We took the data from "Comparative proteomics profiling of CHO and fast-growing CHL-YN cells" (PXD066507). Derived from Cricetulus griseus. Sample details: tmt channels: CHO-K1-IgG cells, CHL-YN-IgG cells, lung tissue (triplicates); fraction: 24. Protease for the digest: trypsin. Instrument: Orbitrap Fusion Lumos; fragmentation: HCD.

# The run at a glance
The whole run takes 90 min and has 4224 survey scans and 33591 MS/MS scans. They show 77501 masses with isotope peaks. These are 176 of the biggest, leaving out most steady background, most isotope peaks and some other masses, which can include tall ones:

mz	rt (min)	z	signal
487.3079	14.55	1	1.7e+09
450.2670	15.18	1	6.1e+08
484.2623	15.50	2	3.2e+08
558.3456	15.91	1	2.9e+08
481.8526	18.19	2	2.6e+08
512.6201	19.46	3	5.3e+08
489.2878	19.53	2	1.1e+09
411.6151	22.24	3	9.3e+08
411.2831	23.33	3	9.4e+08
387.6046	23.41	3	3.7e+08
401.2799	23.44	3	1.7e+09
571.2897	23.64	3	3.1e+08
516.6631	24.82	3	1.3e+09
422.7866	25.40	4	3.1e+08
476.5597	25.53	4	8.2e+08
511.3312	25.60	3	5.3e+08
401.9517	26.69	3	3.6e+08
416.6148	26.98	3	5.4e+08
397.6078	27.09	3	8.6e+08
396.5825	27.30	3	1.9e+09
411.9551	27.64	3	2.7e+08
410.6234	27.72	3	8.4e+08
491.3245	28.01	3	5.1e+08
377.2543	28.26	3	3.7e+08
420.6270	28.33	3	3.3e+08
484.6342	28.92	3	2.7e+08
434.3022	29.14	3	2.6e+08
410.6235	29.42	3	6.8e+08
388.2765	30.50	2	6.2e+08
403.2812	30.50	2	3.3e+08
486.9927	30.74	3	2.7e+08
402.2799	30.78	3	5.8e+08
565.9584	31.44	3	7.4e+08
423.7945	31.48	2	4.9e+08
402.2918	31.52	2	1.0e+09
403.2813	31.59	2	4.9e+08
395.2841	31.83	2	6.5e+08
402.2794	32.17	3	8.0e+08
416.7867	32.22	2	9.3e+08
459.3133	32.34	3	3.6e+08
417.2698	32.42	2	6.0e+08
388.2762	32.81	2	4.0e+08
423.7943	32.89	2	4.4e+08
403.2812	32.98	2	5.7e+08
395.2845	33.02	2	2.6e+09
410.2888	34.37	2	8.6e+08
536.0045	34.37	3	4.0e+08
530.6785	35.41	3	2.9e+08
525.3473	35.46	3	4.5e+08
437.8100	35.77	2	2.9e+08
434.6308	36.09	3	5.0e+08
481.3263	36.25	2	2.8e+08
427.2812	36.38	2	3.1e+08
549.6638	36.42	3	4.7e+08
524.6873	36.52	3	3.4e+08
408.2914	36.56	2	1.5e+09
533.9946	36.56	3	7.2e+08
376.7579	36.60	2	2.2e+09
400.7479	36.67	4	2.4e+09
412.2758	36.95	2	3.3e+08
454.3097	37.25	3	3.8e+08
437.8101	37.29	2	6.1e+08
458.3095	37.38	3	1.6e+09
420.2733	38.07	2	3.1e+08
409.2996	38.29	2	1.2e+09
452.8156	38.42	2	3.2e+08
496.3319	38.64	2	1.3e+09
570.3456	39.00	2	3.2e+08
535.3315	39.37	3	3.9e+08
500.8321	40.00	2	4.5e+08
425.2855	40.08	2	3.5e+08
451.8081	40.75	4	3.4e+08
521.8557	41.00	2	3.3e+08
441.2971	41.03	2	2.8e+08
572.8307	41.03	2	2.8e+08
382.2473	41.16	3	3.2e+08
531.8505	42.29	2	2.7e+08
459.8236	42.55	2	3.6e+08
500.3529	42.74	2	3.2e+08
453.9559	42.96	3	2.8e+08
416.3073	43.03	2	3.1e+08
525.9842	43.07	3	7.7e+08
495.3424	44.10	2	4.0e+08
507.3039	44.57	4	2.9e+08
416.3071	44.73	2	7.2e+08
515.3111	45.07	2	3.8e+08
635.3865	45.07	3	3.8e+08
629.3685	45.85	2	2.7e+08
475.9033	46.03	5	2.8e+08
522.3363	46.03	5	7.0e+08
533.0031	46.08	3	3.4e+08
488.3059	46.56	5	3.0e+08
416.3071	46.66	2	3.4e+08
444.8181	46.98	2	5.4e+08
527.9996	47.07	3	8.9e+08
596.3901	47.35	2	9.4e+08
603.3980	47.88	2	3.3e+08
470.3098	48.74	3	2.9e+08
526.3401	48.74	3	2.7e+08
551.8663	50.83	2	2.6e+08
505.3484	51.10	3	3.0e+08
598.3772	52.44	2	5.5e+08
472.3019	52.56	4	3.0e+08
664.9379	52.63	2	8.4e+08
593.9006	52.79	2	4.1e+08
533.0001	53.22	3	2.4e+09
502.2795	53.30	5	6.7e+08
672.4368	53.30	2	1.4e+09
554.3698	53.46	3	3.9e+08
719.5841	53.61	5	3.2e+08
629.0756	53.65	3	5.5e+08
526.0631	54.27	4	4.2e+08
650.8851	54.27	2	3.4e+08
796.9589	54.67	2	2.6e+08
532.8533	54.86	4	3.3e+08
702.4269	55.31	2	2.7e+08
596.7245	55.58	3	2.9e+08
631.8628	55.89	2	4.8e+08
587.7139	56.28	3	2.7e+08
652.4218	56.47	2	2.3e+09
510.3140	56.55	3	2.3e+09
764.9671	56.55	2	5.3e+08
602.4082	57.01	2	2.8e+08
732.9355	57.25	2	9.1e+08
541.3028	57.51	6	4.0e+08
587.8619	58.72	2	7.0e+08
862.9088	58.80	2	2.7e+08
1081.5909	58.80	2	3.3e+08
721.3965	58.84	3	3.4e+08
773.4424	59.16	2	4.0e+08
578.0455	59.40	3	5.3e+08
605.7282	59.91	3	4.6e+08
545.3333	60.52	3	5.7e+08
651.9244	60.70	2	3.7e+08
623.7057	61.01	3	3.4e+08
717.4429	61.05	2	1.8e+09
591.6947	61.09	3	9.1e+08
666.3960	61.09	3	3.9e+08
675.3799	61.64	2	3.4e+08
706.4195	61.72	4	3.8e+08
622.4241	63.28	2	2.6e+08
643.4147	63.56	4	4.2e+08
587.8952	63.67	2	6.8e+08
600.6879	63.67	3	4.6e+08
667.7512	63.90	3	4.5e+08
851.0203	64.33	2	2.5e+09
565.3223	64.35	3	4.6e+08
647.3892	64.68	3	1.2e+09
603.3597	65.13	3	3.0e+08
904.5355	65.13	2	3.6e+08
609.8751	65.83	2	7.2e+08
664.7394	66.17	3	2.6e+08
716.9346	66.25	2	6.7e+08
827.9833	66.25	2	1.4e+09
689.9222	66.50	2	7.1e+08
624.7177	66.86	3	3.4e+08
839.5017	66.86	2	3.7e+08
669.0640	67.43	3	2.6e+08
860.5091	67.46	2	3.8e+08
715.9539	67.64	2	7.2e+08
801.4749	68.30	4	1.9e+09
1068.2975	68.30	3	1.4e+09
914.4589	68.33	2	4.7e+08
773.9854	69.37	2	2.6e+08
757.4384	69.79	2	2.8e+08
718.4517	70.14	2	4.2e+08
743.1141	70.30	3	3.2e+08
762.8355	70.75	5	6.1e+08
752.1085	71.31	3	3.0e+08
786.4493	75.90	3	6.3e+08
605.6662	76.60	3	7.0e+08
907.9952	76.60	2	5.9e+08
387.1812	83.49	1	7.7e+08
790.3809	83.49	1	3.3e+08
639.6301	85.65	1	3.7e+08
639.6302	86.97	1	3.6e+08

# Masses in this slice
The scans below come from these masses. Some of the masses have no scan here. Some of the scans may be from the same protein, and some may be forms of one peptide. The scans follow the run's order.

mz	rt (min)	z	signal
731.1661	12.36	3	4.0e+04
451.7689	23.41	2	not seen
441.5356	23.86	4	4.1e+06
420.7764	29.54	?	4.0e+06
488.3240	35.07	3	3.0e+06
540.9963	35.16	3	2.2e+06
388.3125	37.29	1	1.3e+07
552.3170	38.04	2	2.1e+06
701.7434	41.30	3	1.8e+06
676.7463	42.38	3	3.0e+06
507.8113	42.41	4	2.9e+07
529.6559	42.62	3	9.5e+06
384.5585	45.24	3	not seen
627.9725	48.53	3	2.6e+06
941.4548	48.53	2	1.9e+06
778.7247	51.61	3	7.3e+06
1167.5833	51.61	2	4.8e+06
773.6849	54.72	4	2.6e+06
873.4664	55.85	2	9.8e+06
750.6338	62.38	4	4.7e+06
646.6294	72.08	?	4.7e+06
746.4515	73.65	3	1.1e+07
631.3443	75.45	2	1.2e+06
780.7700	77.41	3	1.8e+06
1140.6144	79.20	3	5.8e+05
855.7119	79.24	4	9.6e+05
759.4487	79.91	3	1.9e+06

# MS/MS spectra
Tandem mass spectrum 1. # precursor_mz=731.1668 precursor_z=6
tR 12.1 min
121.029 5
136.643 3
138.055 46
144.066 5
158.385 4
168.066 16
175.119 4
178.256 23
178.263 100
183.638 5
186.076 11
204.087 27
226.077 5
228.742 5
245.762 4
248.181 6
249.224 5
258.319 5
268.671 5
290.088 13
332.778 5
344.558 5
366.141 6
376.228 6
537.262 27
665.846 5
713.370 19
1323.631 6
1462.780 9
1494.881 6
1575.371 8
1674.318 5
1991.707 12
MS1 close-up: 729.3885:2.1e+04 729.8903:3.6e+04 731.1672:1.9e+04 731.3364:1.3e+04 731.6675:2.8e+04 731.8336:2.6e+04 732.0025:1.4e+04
Best candidate: unassigned

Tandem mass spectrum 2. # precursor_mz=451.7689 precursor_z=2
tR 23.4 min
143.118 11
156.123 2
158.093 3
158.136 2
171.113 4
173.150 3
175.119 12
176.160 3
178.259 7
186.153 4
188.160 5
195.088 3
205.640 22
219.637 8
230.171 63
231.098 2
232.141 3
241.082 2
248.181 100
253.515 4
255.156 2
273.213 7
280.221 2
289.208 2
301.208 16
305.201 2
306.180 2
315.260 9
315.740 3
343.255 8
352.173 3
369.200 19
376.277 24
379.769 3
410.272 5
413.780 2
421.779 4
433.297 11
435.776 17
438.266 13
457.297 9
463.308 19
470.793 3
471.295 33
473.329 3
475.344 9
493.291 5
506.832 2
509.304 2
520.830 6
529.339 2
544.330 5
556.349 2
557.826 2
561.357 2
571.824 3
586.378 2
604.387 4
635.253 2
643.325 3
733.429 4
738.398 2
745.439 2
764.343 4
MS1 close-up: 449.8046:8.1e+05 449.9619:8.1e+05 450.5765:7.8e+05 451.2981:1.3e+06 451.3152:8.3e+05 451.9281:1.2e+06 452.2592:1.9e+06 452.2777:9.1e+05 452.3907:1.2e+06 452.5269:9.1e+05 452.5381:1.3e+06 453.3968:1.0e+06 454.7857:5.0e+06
Best candidate: no confident match

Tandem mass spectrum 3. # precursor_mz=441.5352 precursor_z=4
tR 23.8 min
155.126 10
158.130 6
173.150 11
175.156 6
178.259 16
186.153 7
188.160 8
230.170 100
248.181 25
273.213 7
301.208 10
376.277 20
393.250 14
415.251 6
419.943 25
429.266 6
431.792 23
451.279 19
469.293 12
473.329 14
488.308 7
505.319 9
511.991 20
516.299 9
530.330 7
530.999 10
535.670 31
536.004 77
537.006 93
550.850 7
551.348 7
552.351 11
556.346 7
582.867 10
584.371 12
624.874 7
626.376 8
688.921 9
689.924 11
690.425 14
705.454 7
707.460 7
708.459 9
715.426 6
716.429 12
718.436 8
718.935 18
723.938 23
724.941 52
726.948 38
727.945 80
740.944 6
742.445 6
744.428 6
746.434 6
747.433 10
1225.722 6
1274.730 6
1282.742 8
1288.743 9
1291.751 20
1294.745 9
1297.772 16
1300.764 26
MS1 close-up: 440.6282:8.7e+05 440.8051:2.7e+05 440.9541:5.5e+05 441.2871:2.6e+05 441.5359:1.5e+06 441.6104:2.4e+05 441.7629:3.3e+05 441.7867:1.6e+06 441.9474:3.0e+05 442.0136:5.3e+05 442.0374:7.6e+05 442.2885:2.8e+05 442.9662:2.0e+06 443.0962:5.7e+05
Best candidate: (tmt)-AQK(tmt)DK(tmt)EK(tmt) [90%]
From: Peptidyl-prolyl cis-trans isomerase D (LOC100752921, A0A3L7IHP4)
Labelled peaks: {"whole tag": 230.170, "a1+": 273.213, "b1+": 301.208, "y1+": 376.277, "b2+": 429.266, "y3++": 431.792, "b4++": 451.279, "y6+++": 488.308, "y2+": 505.319}

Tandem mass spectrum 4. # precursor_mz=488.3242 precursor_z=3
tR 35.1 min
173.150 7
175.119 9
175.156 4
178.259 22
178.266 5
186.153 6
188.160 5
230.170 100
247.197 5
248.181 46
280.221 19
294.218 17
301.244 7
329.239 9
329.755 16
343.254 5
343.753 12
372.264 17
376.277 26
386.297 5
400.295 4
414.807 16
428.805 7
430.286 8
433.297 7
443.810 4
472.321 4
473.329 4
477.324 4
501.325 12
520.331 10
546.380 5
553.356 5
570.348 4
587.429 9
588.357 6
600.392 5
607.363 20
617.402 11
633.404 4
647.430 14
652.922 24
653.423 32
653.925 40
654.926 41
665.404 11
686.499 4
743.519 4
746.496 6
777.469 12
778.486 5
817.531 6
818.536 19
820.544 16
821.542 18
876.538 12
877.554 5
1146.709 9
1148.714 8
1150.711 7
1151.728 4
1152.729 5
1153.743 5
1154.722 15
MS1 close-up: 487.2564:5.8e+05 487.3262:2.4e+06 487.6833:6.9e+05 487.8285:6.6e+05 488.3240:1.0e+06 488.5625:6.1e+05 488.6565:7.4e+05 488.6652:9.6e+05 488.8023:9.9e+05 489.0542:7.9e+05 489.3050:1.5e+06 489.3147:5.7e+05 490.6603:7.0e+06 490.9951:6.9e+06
Best candidate: (tmt)-K(tmt)VGISSGK(tmt) [99%]
From: CCA tRNA nucleotidyltransferase 1, mitochondrial (Trnt1, G3H337)
Labelled peaks: {"whole tag": 230.170, "b1++": 294.218, "b2++": 343.753, "b3++": 372.264, "y1+": 376.277, "b4++": 428.805, "y2+": 433.297, "b5++": 472.321, "y3+": 520.331, "b1+": 587.429, "y4+": 607.363, "b2+": 686.499, "b3+": 743.519, "y6+": 777.469, "y7+": 876.538}

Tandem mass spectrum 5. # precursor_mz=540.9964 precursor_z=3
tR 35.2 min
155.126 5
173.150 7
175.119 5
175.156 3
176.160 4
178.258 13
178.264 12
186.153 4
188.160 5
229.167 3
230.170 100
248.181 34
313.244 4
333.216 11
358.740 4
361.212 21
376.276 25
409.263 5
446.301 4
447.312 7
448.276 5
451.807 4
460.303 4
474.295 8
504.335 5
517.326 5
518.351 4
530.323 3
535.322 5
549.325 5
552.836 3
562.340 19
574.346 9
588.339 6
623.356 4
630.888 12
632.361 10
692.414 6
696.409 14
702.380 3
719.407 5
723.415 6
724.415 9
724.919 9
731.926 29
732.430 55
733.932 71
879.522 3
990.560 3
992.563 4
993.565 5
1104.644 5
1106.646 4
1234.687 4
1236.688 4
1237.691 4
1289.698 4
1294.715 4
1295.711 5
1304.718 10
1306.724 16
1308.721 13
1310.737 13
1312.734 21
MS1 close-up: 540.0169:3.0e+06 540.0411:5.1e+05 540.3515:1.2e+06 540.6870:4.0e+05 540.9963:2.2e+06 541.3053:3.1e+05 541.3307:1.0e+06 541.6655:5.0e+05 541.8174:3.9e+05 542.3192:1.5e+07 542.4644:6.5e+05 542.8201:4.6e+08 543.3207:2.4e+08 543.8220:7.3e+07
Best candidate: (tmt)-MINNK(tmt)GEK(tmt) [99%]
From: CCA tRNA nucleotidyltransferase 1, mitochondrial (Trnt1, G3H337)
Labelled peaks: {"whole tag": 230.170, "a1+": 333.216, "b1+": 361.212, "y1+": 376.276, "a2+": 446.301, "y4++": 460.303, "b2+": 474.295, "y5++": 517.326, "b5++": 530.323, "precursor-NH3+++": 535.322, "y3+": 562.340, "y6++": 574.346, "b3+": 588.339, "b7++": 623.356, "y7++": 630.888, "b4+": 702.380}

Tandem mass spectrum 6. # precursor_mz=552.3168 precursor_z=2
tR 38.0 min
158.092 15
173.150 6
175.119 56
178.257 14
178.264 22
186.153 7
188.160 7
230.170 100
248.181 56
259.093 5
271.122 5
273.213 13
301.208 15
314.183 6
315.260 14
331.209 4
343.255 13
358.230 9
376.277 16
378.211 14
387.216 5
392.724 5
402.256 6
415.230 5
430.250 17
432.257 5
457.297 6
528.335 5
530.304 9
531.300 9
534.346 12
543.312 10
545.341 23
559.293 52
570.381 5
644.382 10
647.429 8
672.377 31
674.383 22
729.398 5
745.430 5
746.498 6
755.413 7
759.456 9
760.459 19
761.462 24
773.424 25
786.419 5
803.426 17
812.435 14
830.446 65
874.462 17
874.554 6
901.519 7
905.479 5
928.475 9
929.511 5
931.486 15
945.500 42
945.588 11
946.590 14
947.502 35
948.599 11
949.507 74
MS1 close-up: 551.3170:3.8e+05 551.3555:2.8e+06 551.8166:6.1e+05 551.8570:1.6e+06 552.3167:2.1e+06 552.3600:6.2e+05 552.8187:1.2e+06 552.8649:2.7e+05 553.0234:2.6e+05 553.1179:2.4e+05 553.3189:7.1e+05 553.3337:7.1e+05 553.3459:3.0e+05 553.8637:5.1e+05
Best candidate: (tmt)-AEELTGVR [99%]
From: Nucleolar pre-ribosomal-associated protein 1 isoform X2 (Urb1, A0A9J7GZC6)
Labelled peaks: {"y1-NH3+": 158.092, "y1+": 175.119, "whole tag": 230.170, "a1+": 273.213, "b1+": 301.208, "y3-NH3+": 314.183, "y3+": 331.209, "a2+": 402.256, "y4-NH3+": 415.230, "b2+": 430.250, "y4+": 432.257, "a3+": 531.300, "precursor-H2O++": 543.312, "y5+": 545.341, "b3+": 559.293, "a4+": 644.382, "b4+": 672.377, "y6+": 674.383, "a5+": 745.430, "b5-H2O+": 755.413, "b5+": 773.424, "y7+": 803.426, "b6-H2O+": 812.435, "b6+": 830.446, "a7+": 901.519, "b7+": 929.511}

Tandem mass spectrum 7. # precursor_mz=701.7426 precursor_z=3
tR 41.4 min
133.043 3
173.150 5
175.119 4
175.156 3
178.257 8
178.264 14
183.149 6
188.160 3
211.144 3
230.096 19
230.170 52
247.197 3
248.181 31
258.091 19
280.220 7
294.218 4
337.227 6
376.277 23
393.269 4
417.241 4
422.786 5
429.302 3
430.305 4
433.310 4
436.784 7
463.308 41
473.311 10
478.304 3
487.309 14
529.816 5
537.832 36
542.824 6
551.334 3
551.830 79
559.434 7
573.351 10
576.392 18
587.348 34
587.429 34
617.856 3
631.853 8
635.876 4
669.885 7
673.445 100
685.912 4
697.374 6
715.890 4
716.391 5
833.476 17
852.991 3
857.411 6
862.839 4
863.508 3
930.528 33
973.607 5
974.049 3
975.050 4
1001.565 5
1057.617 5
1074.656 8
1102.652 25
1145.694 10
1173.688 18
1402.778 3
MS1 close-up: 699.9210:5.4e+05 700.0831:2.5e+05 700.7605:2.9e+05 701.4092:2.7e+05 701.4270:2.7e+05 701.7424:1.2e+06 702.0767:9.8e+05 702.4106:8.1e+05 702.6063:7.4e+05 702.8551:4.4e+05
Best candidate: (tmt)-K(tmt)PTSTEAPC(cam)PLSK(tmt) [99%]
From: Phosphatidylinositol 3,4,5-trisphosphate 5-phosphatase 2 (Inppl1, A0A061IIA1)
Labelled peaks: {"imm(C(cam))": 133.043, "internal PL-CO": 183.149, "internal PL": 211.144, "internal PC(cam)-CO": 230.096, "whole tag": 230.170, "internal PC(cam)": 258.091, "b1++": 294.218, "y4++": 337.227, "y1+": 376.277, "b3++": 393.269, "y5++": 417.241, "b4++": 436.784, "y2+": 463.308, "b5-H2O++": 478.304, "b5++": 487.309, "b6-H2O++": 542.824, "b6++": 551.830, "a1+": 559.434, "y3+": 576.392, "b7++": 587.348, "b1+": 587.429, "b8++": 635.876, "y4+": 673.445, "b9++": 715.890, "b9++ M+1": 716.391, "y5+": 833.476, "y6+": 930.528, "b5+": 973.607, "y7+": 1001.565, "a6+": 1074.656, "b6+": 1102.652, "a7+": 1145.694, "b7+": 1173.688}

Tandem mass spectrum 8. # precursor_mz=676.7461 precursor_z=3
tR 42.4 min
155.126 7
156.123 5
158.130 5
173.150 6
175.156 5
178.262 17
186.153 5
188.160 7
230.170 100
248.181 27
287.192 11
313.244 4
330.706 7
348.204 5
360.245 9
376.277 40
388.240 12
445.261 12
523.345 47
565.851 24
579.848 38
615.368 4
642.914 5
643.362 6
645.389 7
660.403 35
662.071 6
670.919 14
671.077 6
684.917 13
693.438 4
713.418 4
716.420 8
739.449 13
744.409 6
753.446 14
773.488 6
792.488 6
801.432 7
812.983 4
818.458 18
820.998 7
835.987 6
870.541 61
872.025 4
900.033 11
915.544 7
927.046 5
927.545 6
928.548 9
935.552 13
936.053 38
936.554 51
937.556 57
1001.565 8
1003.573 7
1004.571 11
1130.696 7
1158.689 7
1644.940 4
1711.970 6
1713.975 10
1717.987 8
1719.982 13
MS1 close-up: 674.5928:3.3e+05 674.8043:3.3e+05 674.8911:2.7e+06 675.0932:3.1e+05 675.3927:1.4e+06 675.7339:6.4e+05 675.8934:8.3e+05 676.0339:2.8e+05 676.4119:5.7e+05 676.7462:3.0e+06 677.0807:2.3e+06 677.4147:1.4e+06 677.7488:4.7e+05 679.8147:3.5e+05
Best candidate: (tmt)-GTGPTTGK(tmt)PLHFK(tmt) [99%]
From: Peptidyl-prolyl cis-trans isomerase D (LOC100752921, A0A3L7IHP4)
Labelled peaks: {"whole tag": 230.170, "b1+": 287.192, "y3++": 330.706, "internal PLH": 348.204, "a2+": 360.245, "y1+": 376.277, "b2+": 388.240, "b3+": 445.261, "y2+": 523.345, "b8++": 579.848, "a5+": 615.368, "y7++": 642.914, "b5+": 643.362, "y3+": 660.403, "precursor-NH3+++": 671.077, "b10++": 684.917, "y8++": 693.438, "b6+": 744.409, "b11++": 753.446, "y4+": 773.488, "y10++": 792.488, "b7+": 801.432, "y11++": 820.998, "y5+": 870.541, "a8+": 1130.696, "b8+": 1158.689}

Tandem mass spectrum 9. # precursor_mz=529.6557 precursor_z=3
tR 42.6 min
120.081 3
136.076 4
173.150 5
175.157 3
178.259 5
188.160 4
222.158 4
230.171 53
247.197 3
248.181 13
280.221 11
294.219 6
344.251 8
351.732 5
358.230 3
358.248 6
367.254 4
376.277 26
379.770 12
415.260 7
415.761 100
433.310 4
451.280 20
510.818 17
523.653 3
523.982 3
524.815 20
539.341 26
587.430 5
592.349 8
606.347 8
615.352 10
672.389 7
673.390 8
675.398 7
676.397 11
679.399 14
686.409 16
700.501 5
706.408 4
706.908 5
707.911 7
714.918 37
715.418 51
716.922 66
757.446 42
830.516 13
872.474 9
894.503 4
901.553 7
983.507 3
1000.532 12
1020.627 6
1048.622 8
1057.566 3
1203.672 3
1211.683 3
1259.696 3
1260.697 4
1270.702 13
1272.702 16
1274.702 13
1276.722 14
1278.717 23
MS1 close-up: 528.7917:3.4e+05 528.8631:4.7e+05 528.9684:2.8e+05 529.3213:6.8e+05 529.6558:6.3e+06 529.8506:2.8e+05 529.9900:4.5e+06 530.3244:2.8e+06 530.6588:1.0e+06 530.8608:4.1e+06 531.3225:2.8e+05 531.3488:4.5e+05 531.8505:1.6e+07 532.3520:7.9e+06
Best candidate: (tmt)-K(tmt)QDAFYK(tmt) [99%]
From: Coiled-coil-helix-coiled-coil-helix domain containing 3 (Chchd3, G3HH22)
Labelled peaks: {"imm(F)": 120.081, "imm(Y)": 136.076, "whole tag": 230.171, "b1++": 294.219, "b2++": 358.248, "y1+": 376.277, "b3++": 415.761, "b4++": 451.280, "precursor-H2O+++": 523.653, "precursor-NH3+++": 523.982, "b5++": 524.815, "y2+": 539.341, "b1+": 587.430, "b6++": 606.347, "y3+": 686.409, "y4+": 757.446, "b3+": 830.516, "y5+": 872.474, "b4+": 901.553, "y6-NH3+": 983.507, "y6+": 1000.532, "a5+": 1020.627, "b5+": 1048.622, "b6+": 1211.683}

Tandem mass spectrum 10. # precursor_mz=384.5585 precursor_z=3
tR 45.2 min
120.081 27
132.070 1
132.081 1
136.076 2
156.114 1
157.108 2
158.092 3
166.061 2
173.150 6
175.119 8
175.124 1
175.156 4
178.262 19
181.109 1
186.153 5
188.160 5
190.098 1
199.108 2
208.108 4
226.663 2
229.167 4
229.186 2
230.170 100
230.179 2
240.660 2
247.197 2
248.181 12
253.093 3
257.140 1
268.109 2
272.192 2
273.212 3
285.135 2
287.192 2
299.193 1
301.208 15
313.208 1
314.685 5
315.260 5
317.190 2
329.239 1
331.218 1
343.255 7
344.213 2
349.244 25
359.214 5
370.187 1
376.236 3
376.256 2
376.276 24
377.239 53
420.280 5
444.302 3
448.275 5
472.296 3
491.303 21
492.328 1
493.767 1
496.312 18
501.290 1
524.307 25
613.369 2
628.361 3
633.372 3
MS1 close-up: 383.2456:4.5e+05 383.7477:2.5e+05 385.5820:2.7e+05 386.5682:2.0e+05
Best candidate: no peptide assigned

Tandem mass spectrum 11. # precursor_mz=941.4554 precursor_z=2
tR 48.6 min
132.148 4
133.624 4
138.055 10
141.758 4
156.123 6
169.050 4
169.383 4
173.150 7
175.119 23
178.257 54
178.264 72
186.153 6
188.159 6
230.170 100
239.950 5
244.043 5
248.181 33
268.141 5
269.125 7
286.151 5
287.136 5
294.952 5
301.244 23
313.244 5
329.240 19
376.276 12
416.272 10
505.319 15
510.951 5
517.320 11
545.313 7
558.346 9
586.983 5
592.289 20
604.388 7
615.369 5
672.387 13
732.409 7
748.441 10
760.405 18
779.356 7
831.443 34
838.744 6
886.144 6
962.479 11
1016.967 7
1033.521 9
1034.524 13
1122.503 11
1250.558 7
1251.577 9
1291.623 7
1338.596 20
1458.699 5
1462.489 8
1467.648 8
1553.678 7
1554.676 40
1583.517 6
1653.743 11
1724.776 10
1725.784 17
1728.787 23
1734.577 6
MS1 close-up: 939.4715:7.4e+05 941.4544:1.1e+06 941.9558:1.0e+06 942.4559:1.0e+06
Best candidate: (tmt)-VSESGAAMAAGESMAQR [99%]
From: Oligoribonuclease, mitochondrial (LOC100773485, A0A9J7GGM6)
Labelled peaks: {"y1+": 175.119, "whole tag": 230.170, "y2-NH3+": 286.151, "internal SGAA": 287.136, "a1+": 301.244, "b1+": 329.240, "b2+": 416.272, "a3+": 517.320, "b3+": 545.313, "y5+": 592.289, "a6+": 732.409, "b6+": 760.405, "b7+": 831.443, "b8+": 962.479, "b9+": 1033.521, "y11+": 1122.503, "y13+": 1250.558, "y16+": 1553.678}

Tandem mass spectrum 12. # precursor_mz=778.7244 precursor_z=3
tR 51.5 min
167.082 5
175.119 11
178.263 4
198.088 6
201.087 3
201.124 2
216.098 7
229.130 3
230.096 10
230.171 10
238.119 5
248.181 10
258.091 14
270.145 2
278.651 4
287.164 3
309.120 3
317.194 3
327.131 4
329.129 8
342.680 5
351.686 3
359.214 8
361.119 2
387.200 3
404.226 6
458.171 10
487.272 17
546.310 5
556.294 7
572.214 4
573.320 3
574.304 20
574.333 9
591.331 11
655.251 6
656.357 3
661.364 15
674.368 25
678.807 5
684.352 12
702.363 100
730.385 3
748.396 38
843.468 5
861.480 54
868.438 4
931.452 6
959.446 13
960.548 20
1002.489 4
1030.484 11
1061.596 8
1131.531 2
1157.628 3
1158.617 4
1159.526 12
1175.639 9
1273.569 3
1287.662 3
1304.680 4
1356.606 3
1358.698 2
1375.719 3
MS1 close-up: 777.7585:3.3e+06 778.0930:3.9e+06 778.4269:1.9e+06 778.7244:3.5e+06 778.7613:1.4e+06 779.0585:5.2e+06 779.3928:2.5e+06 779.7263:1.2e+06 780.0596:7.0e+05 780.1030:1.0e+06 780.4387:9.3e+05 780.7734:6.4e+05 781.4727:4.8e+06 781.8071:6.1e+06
Best candidate: (tmt)-EQSQPC(cam)AENTVLSSGLSAAR [99%]
From: Casein kinase II subunit alpha (Csnk2a2, A0A8C2LCN7)
Labelled peaks: {"y1+": 175.119, "internal QS-H2O": 198.088, "internal AE": 201.087, "internal TV": 201.124, "internal QS": 216.098, "y2-NH3+": 229.130, "internal PC(cam)-CO": 230.096, "whole tag": 230.171, "internal PC(cam)": 258.091, "y3+": 317.194, "internal PC(cam)A": 329.129, "b1+": 359.214, "internal C(cam)AE": 361.119, "y4-NH3+": 387.200, "y4+": 404.226, "internal PC(cam)AE": 458.171, "b2+": 487.272, "a3+": 546.310, "b3-H2O+": 556.294, "internal PC(cam)AEN": 572.214, "b3+": 574.304, "y6+": 574.333, "y7+": 661.364, "a4+": 674.368, "b4-H2O+": 684.352, "b4+": 702.363, "y8-H2O+": 730.385, "y8+": 748.396, "y9-H2O+": 843.468, "y9+": 861.480, "a6+": 931.452, "b6+": 959.446, "y10+": 960.548, "a7+": 1002.489, "b7+": 1030.484, "y11+": 1061.596, "a8+": 1131.531, "y12-H2O+": 1157.628, "y12-NH3+": 1158.617, "b8+": 1159.526, "y12+": 1175.639, "b9+": 1273.569, "y13-NH3+": 1287.662, "y13+": 1304.680, "b10-H2O+": 1356.606, "y14-NH3+": 1358.698, "y14+": 1375.719}

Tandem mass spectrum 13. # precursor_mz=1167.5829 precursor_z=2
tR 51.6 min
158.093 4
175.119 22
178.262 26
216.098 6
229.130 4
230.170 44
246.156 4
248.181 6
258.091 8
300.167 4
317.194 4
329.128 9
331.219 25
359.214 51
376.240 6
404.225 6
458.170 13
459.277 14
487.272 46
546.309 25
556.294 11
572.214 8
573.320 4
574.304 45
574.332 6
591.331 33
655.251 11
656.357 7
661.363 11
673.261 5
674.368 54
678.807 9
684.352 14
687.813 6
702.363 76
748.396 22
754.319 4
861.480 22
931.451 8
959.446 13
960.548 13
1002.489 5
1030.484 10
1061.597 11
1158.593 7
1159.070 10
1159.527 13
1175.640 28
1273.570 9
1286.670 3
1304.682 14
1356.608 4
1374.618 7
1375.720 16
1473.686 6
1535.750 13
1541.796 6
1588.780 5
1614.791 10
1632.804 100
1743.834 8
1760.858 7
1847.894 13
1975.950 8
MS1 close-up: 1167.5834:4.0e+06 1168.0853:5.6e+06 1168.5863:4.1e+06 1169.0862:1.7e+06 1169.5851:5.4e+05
Same neutral mass as scan 12, at another charge and at about the same time. Recurring here: that scan's y7+, y8+, y9+, y10+, y11+, y12+, y13+ and y14+.
Best candidate: (tmt)-EQSQPC(cam)AENTVLSSGLSAAR [99%]
From: Casein kinase II subunit alpha (Csnk2a2, A0A8C2LCN7)
Labelled peaks: {"y1-NH3+": 158.093, "y1+": 175.119, "internal QS": 216.098, "y2-NH3+": 229.130, "whole tag": 230.170, "y2+": 246.156, "internal PC(cam)": 258.091, "y3-NH3+": 300.167, "y3+": 317.194, "internal PC(cam)A": 329.128, "a1+": 331.219, "b1+": 359.214, "y4+": 404.225, "internal PC(cam)AE": 458.170, "a2+": 459.277, "b2+": 487.272, "a3+": 546.309, "b3-H2O+": 556.294, "internal PC(cam)AEN": 572.214, "b3+": 574.304, "y6+": 574.332, "y7+": 661.363, "internal PC(cam)AENT": 673.261, "a4+": 674.368, "b4-H2O+": 684.352, "b4+": 702.363, "y8+": 748.396, "y9+": 861.480, "a6+": 931.451, "b6+": 959.446, "y10+": 960.548, "a7+": 1002.489, "b7+": 1030.484, "y11+": 1061.597, "precursor-NH3++": 1159.070, "b8+": 1159.527, "y12+": 1175.640, "b9+": 1273.570, "y13-H2O+": 1286.670, "y13+": 1304.682, "b10-H2O+": 1356.608, "b10+": 1374.618, "y14+": 1375.720, "b11+": 1473.686, "y15+": 1535.750, "y16-H2O+": 1614.791, "y16+": 1632.804, "y18+": 1847.894, "y19+": 1975.950}

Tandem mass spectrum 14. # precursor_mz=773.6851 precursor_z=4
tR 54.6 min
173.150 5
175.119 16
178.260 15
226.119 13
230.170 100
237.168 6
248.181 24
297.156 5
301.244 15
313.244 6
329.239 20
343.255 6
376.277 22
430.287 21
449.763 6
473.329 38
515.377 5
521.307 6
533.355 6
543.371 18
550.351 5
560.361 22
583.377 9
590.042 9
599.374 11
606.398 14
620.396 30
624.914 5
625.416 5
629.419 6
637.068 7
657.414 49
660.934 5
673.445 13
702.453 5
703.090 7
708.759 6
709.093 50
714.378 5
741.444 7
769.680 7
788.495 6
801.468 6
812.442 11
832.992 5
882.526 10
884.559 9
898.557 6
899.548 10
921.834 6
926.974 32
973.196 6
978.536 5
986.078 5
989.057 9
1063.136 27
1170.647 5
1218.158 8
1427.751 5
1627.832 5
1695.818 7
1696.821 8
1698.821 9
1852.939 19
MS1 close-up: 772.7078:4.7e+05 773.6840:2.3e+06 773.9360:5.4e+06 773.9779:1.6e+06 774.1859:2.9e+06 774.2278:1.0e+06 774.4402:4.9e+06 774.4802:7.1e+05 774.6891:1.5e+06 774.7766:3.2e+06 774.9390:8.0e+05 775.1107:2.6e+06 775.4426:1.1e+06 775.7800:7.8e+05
Best candidate: (tmt)-VTLNPQK(tmt)PQAEQEENK(tmt)FTFR [99%]
From: Anaphase-promoting complex subunit 1 (Anapc1, A0A8C2N0R8)
Labelled peaks: {"y1+": 175.119, "whole tag": 230.170, "internal PQA": 297.156, "a1+": 301.244, "b1+": 329.239, "b2+": 430.287, "a3+": 515.377, "y6++": 521.307, "b3+": 543.371, "internal PQK(tmt)": 583.377, "b7++": 620.396, "a4+": 629.419, "b4+": 657.414, "y9++": 714.378, "y16+++": 812.442, "b11++": 832.992, "b6+": 882.526, "y19+++": 921.834, "y13++": 926.974, "y7+": 1170.647, "y16++": 1218.158, "y9+": 1427.751, "y11+": 1627.832, "y13+": 1852.939}

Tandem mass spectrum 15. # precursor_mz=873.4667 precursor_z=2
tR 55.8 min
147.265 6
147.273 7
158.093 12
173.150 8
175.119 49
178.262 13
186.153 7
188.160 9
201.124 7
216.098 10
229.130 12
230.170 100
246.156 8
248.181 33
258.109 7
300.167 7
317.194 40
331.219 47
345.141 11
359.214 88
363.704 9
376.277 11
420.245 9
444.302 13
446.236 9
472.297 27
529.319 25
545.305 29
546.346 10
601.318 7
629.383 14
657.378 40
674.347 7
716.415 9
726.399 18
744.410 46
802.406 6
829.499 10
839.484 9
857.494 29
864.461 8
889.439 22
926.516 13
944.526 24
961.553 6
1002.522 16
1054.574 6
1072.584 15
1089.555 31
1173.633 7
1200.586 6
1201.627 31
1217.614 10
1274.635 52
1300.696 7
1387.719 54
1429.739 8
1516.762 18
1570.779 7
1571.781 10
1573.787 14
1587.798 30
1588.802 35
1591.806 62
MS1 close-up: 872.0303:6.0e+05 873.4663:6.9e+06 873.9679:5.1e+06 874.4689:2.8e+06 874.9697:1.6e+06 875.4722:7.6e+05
Best candidate: (tmt)-ELGQSLSQEVEAAR [99%]
From: Alanine--tRNA ligase (AARS, A0A8C2LLN4)
Labelled peaks: {"y1-NH3+": 158.093, "y1+": 175.119, "internal SL": 201.124, "internal QS": 216.098, "y2-NH3+": 229.130, "whole tag": 230.170, "y2+": 246.156, "internal QE": 258.109, "y3-NH3+": 300.167, "y3+": 317.194, "a1+": 331.219, "internal SQE": 345.141, "b1+": 359.214, "a2+": 444.302, "y4+": 446.236, "b2+": 472.297, "b3+": 529.319, "y5+": 545.305, "a4+": 629.383, "b4+": 657.378, "y6+": 674.347, "a5+": 716.415, "b5-H2O+": 726.399, "b5+": 744.410, "y7+": 802.406, "a6+": 829.499, "b6-H2O+": 839.484, "b6+": 857.494, "precursor-H2O++": 864.461, "y8+": 889.439, "b7-H2O+": 926.516, "b7+": 944.526, "y9+": 1002.522, "b8-H2O+": 1054.574, "b8+": 1072.584, "y10+": 1089.555, "a9+": 1173.633, "y11-NH3+": 1200.586, "b9+": 1201.627, "y11+": 1217.614, "y12+": 1274.635, "b10+": 1300.696, "y13+": 1387.719, "b11+": 1429.739}

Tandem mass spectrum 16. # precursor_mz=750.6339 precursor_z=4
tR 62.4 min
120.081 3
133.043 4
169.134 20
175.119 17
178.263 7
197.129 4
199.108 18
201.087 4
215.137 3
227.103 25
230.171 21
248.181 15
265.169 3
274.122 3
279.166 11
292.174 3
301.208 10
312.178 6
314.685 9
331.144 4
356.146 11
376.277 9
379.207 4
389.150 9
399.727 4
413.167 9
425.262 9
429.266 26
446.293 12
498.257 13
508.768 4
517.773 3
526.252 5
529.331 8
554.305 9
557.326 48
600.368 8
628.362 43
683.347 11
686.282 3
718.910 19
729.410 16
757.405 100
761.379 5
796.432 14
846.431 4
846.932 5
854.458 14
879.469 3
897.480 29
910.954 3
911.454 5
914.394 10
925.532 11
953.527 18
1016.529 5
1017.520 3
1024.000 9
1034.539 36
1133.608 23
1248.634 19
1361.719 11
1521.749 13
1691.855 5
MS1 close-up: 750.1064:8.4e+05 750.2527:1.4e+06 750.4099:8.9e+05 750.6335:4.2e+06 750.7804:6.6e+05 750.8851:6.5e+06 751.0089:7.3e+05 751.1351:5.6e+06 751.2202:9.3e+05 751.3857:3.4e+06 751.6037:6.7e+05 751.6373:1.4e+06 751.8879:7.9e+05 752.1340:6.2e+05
Best candidate: (tmt)-AQQAEPVPEEGLC(cam)LDVHTLEELHR [99%]
From: Alanine--tRNA ligase (AARS, A0A8C2LLN4)
Labelled peaks: {"imm(C(cam))": 133.043, "internal PV-CO": 169.134, "y1+": 175.119, "internal PV": 197.129, "internal EP-CO": 199.108, "internal AE": 201.087, "internal TL": 215.137, "internal EP": 227.103, "whole tag": 230.171, "internal LC(cam)": 274.122, "b1+": 301.208, "y2+": 312.178, "internal GLC(cam)": 331.144, "internal PEE": 356.146, "internal C(cam)LD": 389.150, "internal PEEG": 413.167, "y3+": 425.262, "b2+": 429.266, "y8-H2O++": 508.768, "y8++": 517.773, "internal PEEGL": 526.252, "a3+": 529.331, "y4+": 554.305, "b3+": 557.326, "a4+": 600.368, "b4+": 628.362, "y5+": 683.347, "internal PEEGLC(cam)": 686.282, "a5+": 729.410, "b5+": 757.405, "y12++": 761.379, "y6+": 796.432, "y14++": 846.431, "y14++ M+1": 846.932, "b6+": 854.458, "y7-H2O+": 879.469, "y7+": 897.480, "y15++": 910.954, "y15++ M+1": 911.454, "a7+": 925.532, "b7+": 953.527, "y8-H2O+": 1016.529, "y8-NH3+": 1017.520, "y17++": 1024.000, "y8+": 1034.539, "y9+": 1133.608, "y10+": 1248.634, "y11+": 1361.719, "y12+": 1521.749, "y14+": 1691.855}

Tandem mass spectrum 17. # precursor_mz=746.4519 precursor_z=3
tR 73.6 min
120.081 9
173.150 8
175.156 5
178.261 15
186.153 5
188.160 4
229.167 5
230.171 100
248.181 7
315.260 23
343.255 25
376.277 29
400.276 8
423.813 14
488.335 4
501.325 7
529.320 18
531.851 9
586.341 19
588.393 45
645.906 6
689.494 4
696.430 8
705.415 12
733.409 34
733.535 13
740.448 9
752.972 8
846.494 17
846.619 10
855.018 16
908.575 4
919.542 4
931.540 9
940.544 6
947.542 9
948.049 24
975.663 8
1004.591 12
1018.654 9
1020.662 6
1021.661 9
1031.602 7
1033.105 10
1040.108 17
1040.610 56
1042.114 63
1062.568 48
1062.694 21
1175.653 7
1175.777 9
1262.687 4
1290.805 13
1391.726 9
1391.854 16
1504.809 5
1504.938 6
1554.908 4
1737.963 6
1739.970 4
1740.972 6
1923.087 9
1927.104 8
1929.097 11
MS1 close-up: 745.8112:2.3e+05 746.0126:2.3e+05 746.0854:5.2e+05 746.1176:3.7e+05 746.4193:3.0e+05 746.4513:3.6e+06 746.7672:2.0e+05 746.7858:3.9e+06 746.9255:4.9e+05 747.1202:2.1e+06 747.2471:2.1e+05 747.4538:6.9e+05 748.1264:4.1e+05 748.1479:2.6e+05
Best candidate: (tmt)-IGEGFLTDLSELK(tmt)K(tmt) [99%]
From: Alpha-1,4 glucan phosphorylase (Pygb, A0A3L7HE11)
Labelled peaks: {"imm(F)": 120.081, "whole tag": 230.171, "a1+": 315.260, "b1+": 343.255, "y1+": 376.277, "b2+": 400.276, "y3++": 423.813, "y4++": 488.335, "a3+": 501.325, "b3+": 529.320, "y5++": 531.851, "b4+": 586.341, "y6++": 588.393, "y7++": 645.906, "y8++": 696.430, "a5+": 705.415, "b5+": 733.409, "y2+": 733.535, "precursor-H2O+++": 740.448, "y9++": 752.972, "b6+": 846.494, "y3+": 846.619, "y11++": 855.018, "y12++": 919.542, "b13++": 931.540, "b7+": 947.542, "y13++": 948.049, "y4+": 975.663, "b8+": 1062.568, "y5+": 1062.694, "b9+": 1175.653, "y6+": 1175.777, "b10+": 1262.687, "y7+": 1290.805, "b11+": 1391.726, "y8+": 1391.854, "b12+": 1504.809, "y9+": 1504.938}

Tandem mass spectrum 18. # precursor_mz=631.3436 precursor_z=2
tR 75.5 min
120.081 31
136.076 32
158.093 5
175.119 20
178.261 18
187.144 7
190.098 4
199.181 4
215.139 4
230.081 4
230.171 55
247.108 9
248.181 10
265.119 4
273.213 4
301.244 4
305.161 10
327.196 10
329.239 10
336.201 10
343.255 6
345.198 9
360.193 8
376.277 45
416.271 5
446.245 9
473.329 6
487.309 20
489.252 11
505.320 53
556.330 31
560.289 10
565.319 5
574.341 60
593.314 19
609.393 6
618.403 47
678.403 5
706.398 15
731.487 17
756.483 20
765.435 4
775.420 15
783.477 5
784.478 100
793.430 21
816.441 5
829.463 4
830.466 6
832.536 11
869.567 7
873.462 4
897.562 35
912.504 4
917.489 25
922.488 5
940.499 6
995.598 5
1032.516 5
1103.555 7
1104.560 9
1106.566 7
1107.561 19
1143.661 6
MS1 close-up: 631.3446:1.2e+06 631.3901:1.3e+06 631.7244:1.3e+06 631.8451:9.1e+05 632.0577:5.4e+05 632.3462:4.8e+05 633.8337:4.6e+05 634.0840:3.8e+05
Best candidate: (tmt)-DTFLSFFR [99%]
From: Alanine--tRNA ligase (AARS, A0A8C2LLN4)
Labelled peaks: {"imm(F)": 120.081, "y1-NH3+": 158.093, "y1+": 175.119, "whole tag": 230.171, "y2-NH3+": 305.161, "b1+": 345.198, "b2+": 446.245, "a3+": 565.319, "b3+": 593.314, "a4+": 678.403, "b4+": 706.398, "a5+": 765.435, "b5-H2O+": 775.420, "b5+": 793.430, "y6+": 816.441, "a6+": 912.504, "y7+": 917.489, "b6-H2O+": 922.488, "b6+": 940.499}

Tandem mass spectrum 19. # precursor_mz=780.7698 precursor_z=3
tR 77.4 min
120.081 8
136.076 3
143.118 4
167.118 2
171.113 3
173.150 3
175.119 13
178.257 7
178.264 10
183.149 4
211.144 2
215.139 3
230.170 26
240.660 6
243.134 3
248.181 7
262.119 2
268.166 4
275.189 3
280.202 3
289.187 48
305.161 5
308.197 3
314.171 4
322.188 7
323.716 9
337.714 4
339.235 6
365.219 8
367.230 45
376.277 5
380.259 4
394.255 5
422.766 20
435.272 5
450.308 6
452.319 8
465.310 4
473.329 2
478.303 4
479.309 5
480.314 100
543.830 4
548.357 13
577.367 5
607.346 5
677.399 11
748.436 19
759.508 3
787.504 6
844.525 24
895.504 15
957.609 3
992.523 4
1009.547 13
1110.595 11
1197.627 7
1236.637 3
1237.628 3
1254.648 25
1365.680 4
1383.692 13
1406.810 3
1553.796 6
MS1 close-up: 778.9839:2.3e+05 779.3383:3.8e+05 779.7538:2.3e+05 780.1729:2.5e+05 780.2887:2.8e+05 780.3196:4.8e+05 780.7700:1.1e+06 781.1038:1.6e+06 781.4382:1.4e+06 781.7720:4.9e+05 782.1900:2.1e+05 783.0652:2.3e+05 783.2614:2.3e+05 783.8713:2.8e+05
Best candidate: (tmt)-HLPPLGLEGSTNFAELLFR [99%]
From: Anaphase-promoting complex subunit 1 (Anapc1, A0A8C2N0R8)
Labelled peaks: {"imm(F)": 120.081, "internal LG-CO": 143.118, "internal LG": 171.113, "y1+": 175.119, "internal LP-CO": 183.149, "internal LP": 211.144, "internal LE-CO": 215.139, "whole tag": 230.170, "b2++": 240.660, "internal LE": 243.134, "internal NF": 262.119, "internal PLG": 268.166, "b3++": 289.187, "y2-NH3+": 305.161, "internal LPP": 308.197, "internal AEL": 314.171, "y2+": 322.188, "b4++": 337.714, "a1+": 339.235, "internal PPLG": 365.219, "b1+": 367.230, "b5++": 394.255, "b6++": 422.766, "y3+": 435.272, "a2+": 452.319, "internal PPLGL": 478.303, "b7++": 479.309, "b2+": 480.314, "b8++": 543.830, "y4+": 548.357, "b3+": 577.367, "internal PPLGLE": 607.346, "y5+": 677.399, "y6+": 748.436, "a5+": 759.508, "b5+": 787.504, "b6+": 844.525, "y7+": 895.504, "b7+": 957.609, "y8-NH3+": 992.523, "y8+": 1009.547, "y9+": 1110.595, "y10+": 1197.627, "y11-H2O+": 1236.637, "y11-NH3+": 1237.628, "y11+": 1254.648, "y12-H2O+": 1365.680, "y12+": 1383.692, "y14+": 1553.796}

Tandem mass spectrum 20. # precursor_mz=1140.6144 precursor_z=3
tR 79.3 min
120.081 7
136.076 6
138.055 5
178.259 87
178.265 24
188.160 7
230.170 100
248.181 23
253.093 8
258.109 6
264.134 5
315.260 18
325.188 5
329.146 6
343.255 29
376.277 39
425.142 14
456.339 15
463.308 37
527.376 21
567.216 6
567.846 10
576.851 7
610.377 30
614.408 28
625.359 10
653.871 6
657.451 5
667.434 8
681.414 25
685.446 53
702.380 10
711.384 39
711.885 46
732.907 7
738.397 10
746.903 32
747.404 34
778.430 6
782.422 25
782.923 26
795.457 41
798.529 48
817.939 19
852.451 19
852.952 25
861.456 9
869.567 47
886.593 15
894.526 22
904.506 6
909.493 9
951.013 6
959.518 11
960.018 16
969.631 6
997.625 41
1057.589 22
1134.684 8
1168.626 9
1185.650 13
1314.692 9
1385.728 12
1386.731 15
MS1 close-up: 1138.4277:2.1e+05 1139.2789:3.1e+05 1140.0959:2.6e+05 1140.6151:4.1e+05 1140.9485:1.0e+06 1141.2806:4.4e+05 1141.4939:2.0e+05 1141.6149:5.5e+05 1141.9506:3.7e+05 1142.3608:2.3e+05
Best candidate: (tmt)-ILASALAQHN(deam)GDAAASLTVAEQYVNAFSK(tmt) [99%]
From: Stomatin-like protein 2, mitochondrial (Stoml2, A0A9J7FG60)
Labelled peaks: {"imm(F)": 120.081, "imm(Y)": 136.076, "whole tag": 230.170, "internal HN(deam)": 253.093, "internal EQ": 258.109, "a1+": 315.260, "internal AEQ": 329.146, "b1+": 343.255, "y1+": 376.277, "internal HN(deam)GD": 425.142, "b2+": 456.339, "y2+": 463.308, "b3+": 527.376, "b9++": 567.846, "y3+": 610.377, "b4+": 614.408, "b10++": 625.359, "b11++": 653.871, "a5+": 657.451, "b5-H2O+": 667.434, "y4+": 681.414, "b5+": 685.446, "b12-H2O++": 702.380, "b12++": 711.384, "b12++ M+1": 711.885, "b13++": 746.903, "b13++ M+1": 747.404, "y5-NH3+": 778.430, "b14++": 782.422, "b14++ M+1": 782.923, "y5+": 795.457, "b6+": 798.529, "b15++": 817.939, "b16-H2O++": 852.451, "b16-H2O++ M+1": 852.952, "b16++": 861.456, "b7+": 869.567, "y6+": 894.526, "b17-NH3++": 909.493, "b18-H2O++": 959.518, "b18-H2O++ M+1": 960.018, "a8+": 969.631, "b8+": 997.625, "y7+": 1057.589, "b9+": 1134.684, "y8-NH3+": 1168.626, "y8+": 1185.650, "y9+": 1314.692, "y10+": 1385.728, "y10+ M+1": 1386.731}

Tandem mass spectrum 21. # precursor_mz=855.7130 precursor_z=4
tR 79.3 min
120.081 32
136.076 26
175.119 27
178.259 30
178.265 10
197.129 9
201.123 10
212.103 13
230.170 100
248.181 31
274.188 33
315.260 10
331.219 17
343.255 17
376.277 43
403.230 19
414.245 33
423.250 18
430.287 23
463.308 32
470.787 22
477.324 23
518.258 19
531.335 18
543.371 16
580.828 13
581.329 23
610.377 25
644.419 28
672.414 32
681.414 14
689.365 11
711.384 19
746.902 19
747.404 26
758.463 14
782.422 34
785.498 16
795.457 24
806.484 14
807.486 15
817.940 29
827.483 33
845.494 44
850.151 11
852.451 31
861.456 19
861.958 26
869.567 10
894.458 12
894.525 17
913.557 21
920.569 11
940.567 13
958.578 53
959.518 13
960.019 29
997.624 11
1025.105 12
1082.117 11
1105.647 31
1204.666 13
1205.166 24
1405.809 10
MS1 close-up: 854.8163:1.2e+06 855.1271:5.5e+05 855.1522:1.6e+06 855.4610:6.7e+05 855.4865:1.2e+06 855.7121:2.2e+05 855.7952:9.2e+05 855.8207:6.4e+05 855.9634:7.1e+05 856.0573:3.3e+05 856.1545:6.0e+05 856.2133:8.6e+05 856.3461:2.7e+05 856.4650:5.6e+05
Same neutral mass as scan 20, in a different charge state and at about the same time. Recurring here: that scan's b15++, b16++, y1+, y2+, y3+, y4+, y5+ and y6+.
Best candidate: (tmt)-ILASALAQHN(deam)GDAAASLTVAEQYVNAFSK(tmt) [95%]
From: Stomatin-like protein 2, mitochondrial (Stoml2, A0A9J7FG60)
Labelled peaks: {"imm(F)": 120.081, "imm(Y)": 136.076, "whole tag": 230.170, "a1+": 315.260, "b1+": 343.255, "y1+": 376.277, "y2+": 463.308, "y3+": 610.377, "y4+": 681.414, "b12++": 711.384, "b13++": 746.902, "b13++ M+1": 747.404, "b14++": 782.422, "y5+": 795.457, "b15++": 817.940, "b16-H2O++": 852.451, "b16++": 861.456, "b16++ M+1": 861.958, "b7+": 869.567, "y6+": 894.525, "b18-H2O++": 959.518, "b18-H2O++ M+1": 960.019, "b8+": 997.624}

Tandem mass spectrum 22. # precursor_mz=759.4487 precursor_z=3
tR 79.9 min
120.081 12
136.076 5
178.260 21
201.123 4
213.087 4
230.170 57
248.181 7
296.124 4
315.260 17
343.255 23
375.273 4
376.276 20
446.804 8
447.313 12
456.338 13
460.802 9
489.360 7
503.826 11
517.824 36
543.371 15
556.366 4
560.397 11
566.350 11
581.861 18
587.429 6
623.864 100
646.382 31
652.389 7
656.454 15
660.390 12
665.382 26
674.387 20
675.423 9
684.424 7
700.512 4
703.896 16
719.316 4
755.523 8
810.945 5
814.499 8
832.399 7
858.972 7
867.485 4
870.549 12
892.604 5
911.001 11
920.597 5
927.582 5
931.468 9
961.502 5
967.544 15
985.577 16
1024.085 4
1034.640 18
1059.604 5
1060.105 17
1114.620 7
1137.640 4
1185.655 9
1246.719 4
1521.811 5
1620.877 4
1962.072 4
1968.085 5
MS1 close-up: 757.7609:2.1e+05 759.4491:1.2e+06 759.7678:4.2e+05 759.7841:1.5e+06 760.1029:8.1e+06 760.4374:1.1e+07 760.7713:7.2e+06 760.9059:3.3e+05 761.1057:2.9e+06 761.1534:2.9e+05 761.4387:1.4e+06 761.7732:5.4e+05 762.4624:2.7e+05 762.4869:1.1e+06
Best candidate: (tmt)-LLSLVDDEAFIRDIAK(tmt) [99%]
From: Alpha-1,4 glucan phosphorylase (Pygb, A0A3L7HE11)
Labelled peaks: {"imm(F)": 120.081, "internal LS": 201.123, "whole tag": 230.170, "a1+": 315.260, "b1+": 343.255, "y1+": 376.276, "y2+": 447.313, "b2+": 456.338, "b3+": 543.371, "y3+": 560.397, "y8++": 581.861, "y9++": 646.382, "b4+": 656.454, "y4+": 675.423, "y10++": 703.896, "b5+": 755.523, "y12++": 810.945, "y5-NH3+": 814.499, "b13++": 858.972, "y13++": 867.485, "b6+": 870.549, "y14++": 911.001, "y6-NH3+": 927.582, "y15++": 967.544, "b7+": 985.577, "b8+": 1114.620, "b9+": 1185.655, "y11+": 1521.811, "y12+": 1620.877}

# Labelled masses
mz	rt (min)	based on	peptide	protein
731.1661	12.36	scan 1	unlabelled	-
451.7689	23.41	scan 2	unlabelled	-
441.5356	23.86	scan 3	(tmt)-AQK(tmt)DK(tmt)EK(tmt)	Peptidyl-prolyl cis-trans isomerase D (A0A3L7IHP4)
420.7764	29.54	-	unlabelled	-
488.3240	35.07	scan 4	(tmt)-K(tmt)VGISSGK(tmt)	Trnt1
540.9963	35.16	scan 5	(tmt)-MINNK(tmt)GEK(tmt)	Trnt1
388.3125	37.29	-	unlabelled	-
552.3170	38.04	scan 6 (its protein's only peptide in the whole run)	(tmt)-AEELTGVR	Urb1 (rests on one peptide)
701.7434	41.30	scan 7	(tmt)-K(tmt)PTSTEAPC(cam)PLSK(tmt)	Inppl1
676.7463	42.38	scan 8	(tmt)-GTGPTTGK(tmt)PLHFK(tmt)	Peptidyl-prolyl cis-trans isomerase D (A0A3L7IHP4)
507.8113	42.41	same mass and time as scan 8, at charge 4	(tmt)-GTGPTTGK(tmt)PLHFK(tmt)	Peptidyl-prolyl cis-trans isomerase D (A0A3L7IHP4)
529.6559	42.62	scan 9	(tmt)-K(tmt)QDAFYK(tmt)	Chchd3
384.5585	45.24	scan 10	unlabelled	-
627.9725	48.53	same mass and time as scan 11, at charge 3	(tmt)-VSESGAAMAAGESMAQR	Oligoribonuclease, mitochondrial (A0A9J7GGM6)
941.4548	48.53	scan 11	(tmt)-VSESGAAMAAGESMAQR	Oligoribonuclease, mitochondrial (A0A9J7GGM6)
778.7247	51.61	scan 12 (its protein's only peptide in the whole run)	(tmt)-EQSQPC(cam)AENTVLSSGLSAAR	Csnk2a2 (rests on one peptide)
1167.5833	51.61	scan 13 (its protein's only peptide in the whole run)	(tmt)-EQSQPC(cam)AENTVLSSGLSAAR	Csnk2a2 (rests on one peptide)
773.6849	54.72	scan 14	(tmt)-VTLNPQK(tmt)PQAEQEENK(tmt)FTFR	Anapc1
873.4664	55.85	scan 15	(tmt)-ELGQSLSQEVEAAR	AARS
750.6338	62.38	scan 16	(tmt)-AQQAEPVPEEGLC(cam)LDVHTLEELHR	AARS
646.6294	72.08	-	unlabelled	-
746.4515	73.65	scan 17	(tmt)-IGEGFLTDLSELK(tmt)K(tmt)	Pygb
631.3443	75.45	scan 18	(tmt)-DTFLSFFR	AARS
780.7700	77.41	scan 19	(tmt)-HLPPLGLEGSTNFAELLFR	Anapc1
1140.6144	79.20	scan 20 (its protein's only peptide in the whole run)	(tmt)-ILASALAQHN(deam)GDAAASLTVAEQYVNAFSK(tmt)	Stoml2 (rests on one peptide)
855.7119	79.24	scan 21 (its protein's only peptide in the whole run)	(tmt)-ILASALAQHN(deam)GDAAASLTVAEQYVNAFSK(tmt)	Stoml2 (rests on one peptide)
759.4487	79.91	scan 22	(tmt)-LLSLVDDEAFIRDIAK(tmt)	Pygb

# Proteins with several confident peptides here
- Scans 3 and 8: 2 peptides of Peptidyl-prolyl cis-trans isomerase D (LOC100752921, A0A3L7IHP4). These scans cover residues 57-69 and 356-362 of its 370 residues.
- Scans 4 and 5: 2 peptides of CCA tRNA nucleotidyltransferase 1, mitochondrial (Trnt1, G3H337). These scans cover residues 100-107 and 395-402 of its 434 residues.
- Scans 14 and 19: 2 peptides of Anaphase-promoting complex subunit 1 (Anapc1, A0A8C2N0R8). These scans cover residues 899-918 and 1899-1917 of its 1944 residues.
- Scans 15, 16 and 18: 3 peptides of Alanine--tRNA ligase (AARS, A0A8C2LLN4). These scans cover residues 39-46, 476-499 and 786-799 of its 980 residues.
- Scans 17 and 22: 2 peptides of Alpha-1,4 glucan phosphorylase (Pygb, A0A3L7HE11). These scans cover residues 508-537 of its 843 residues.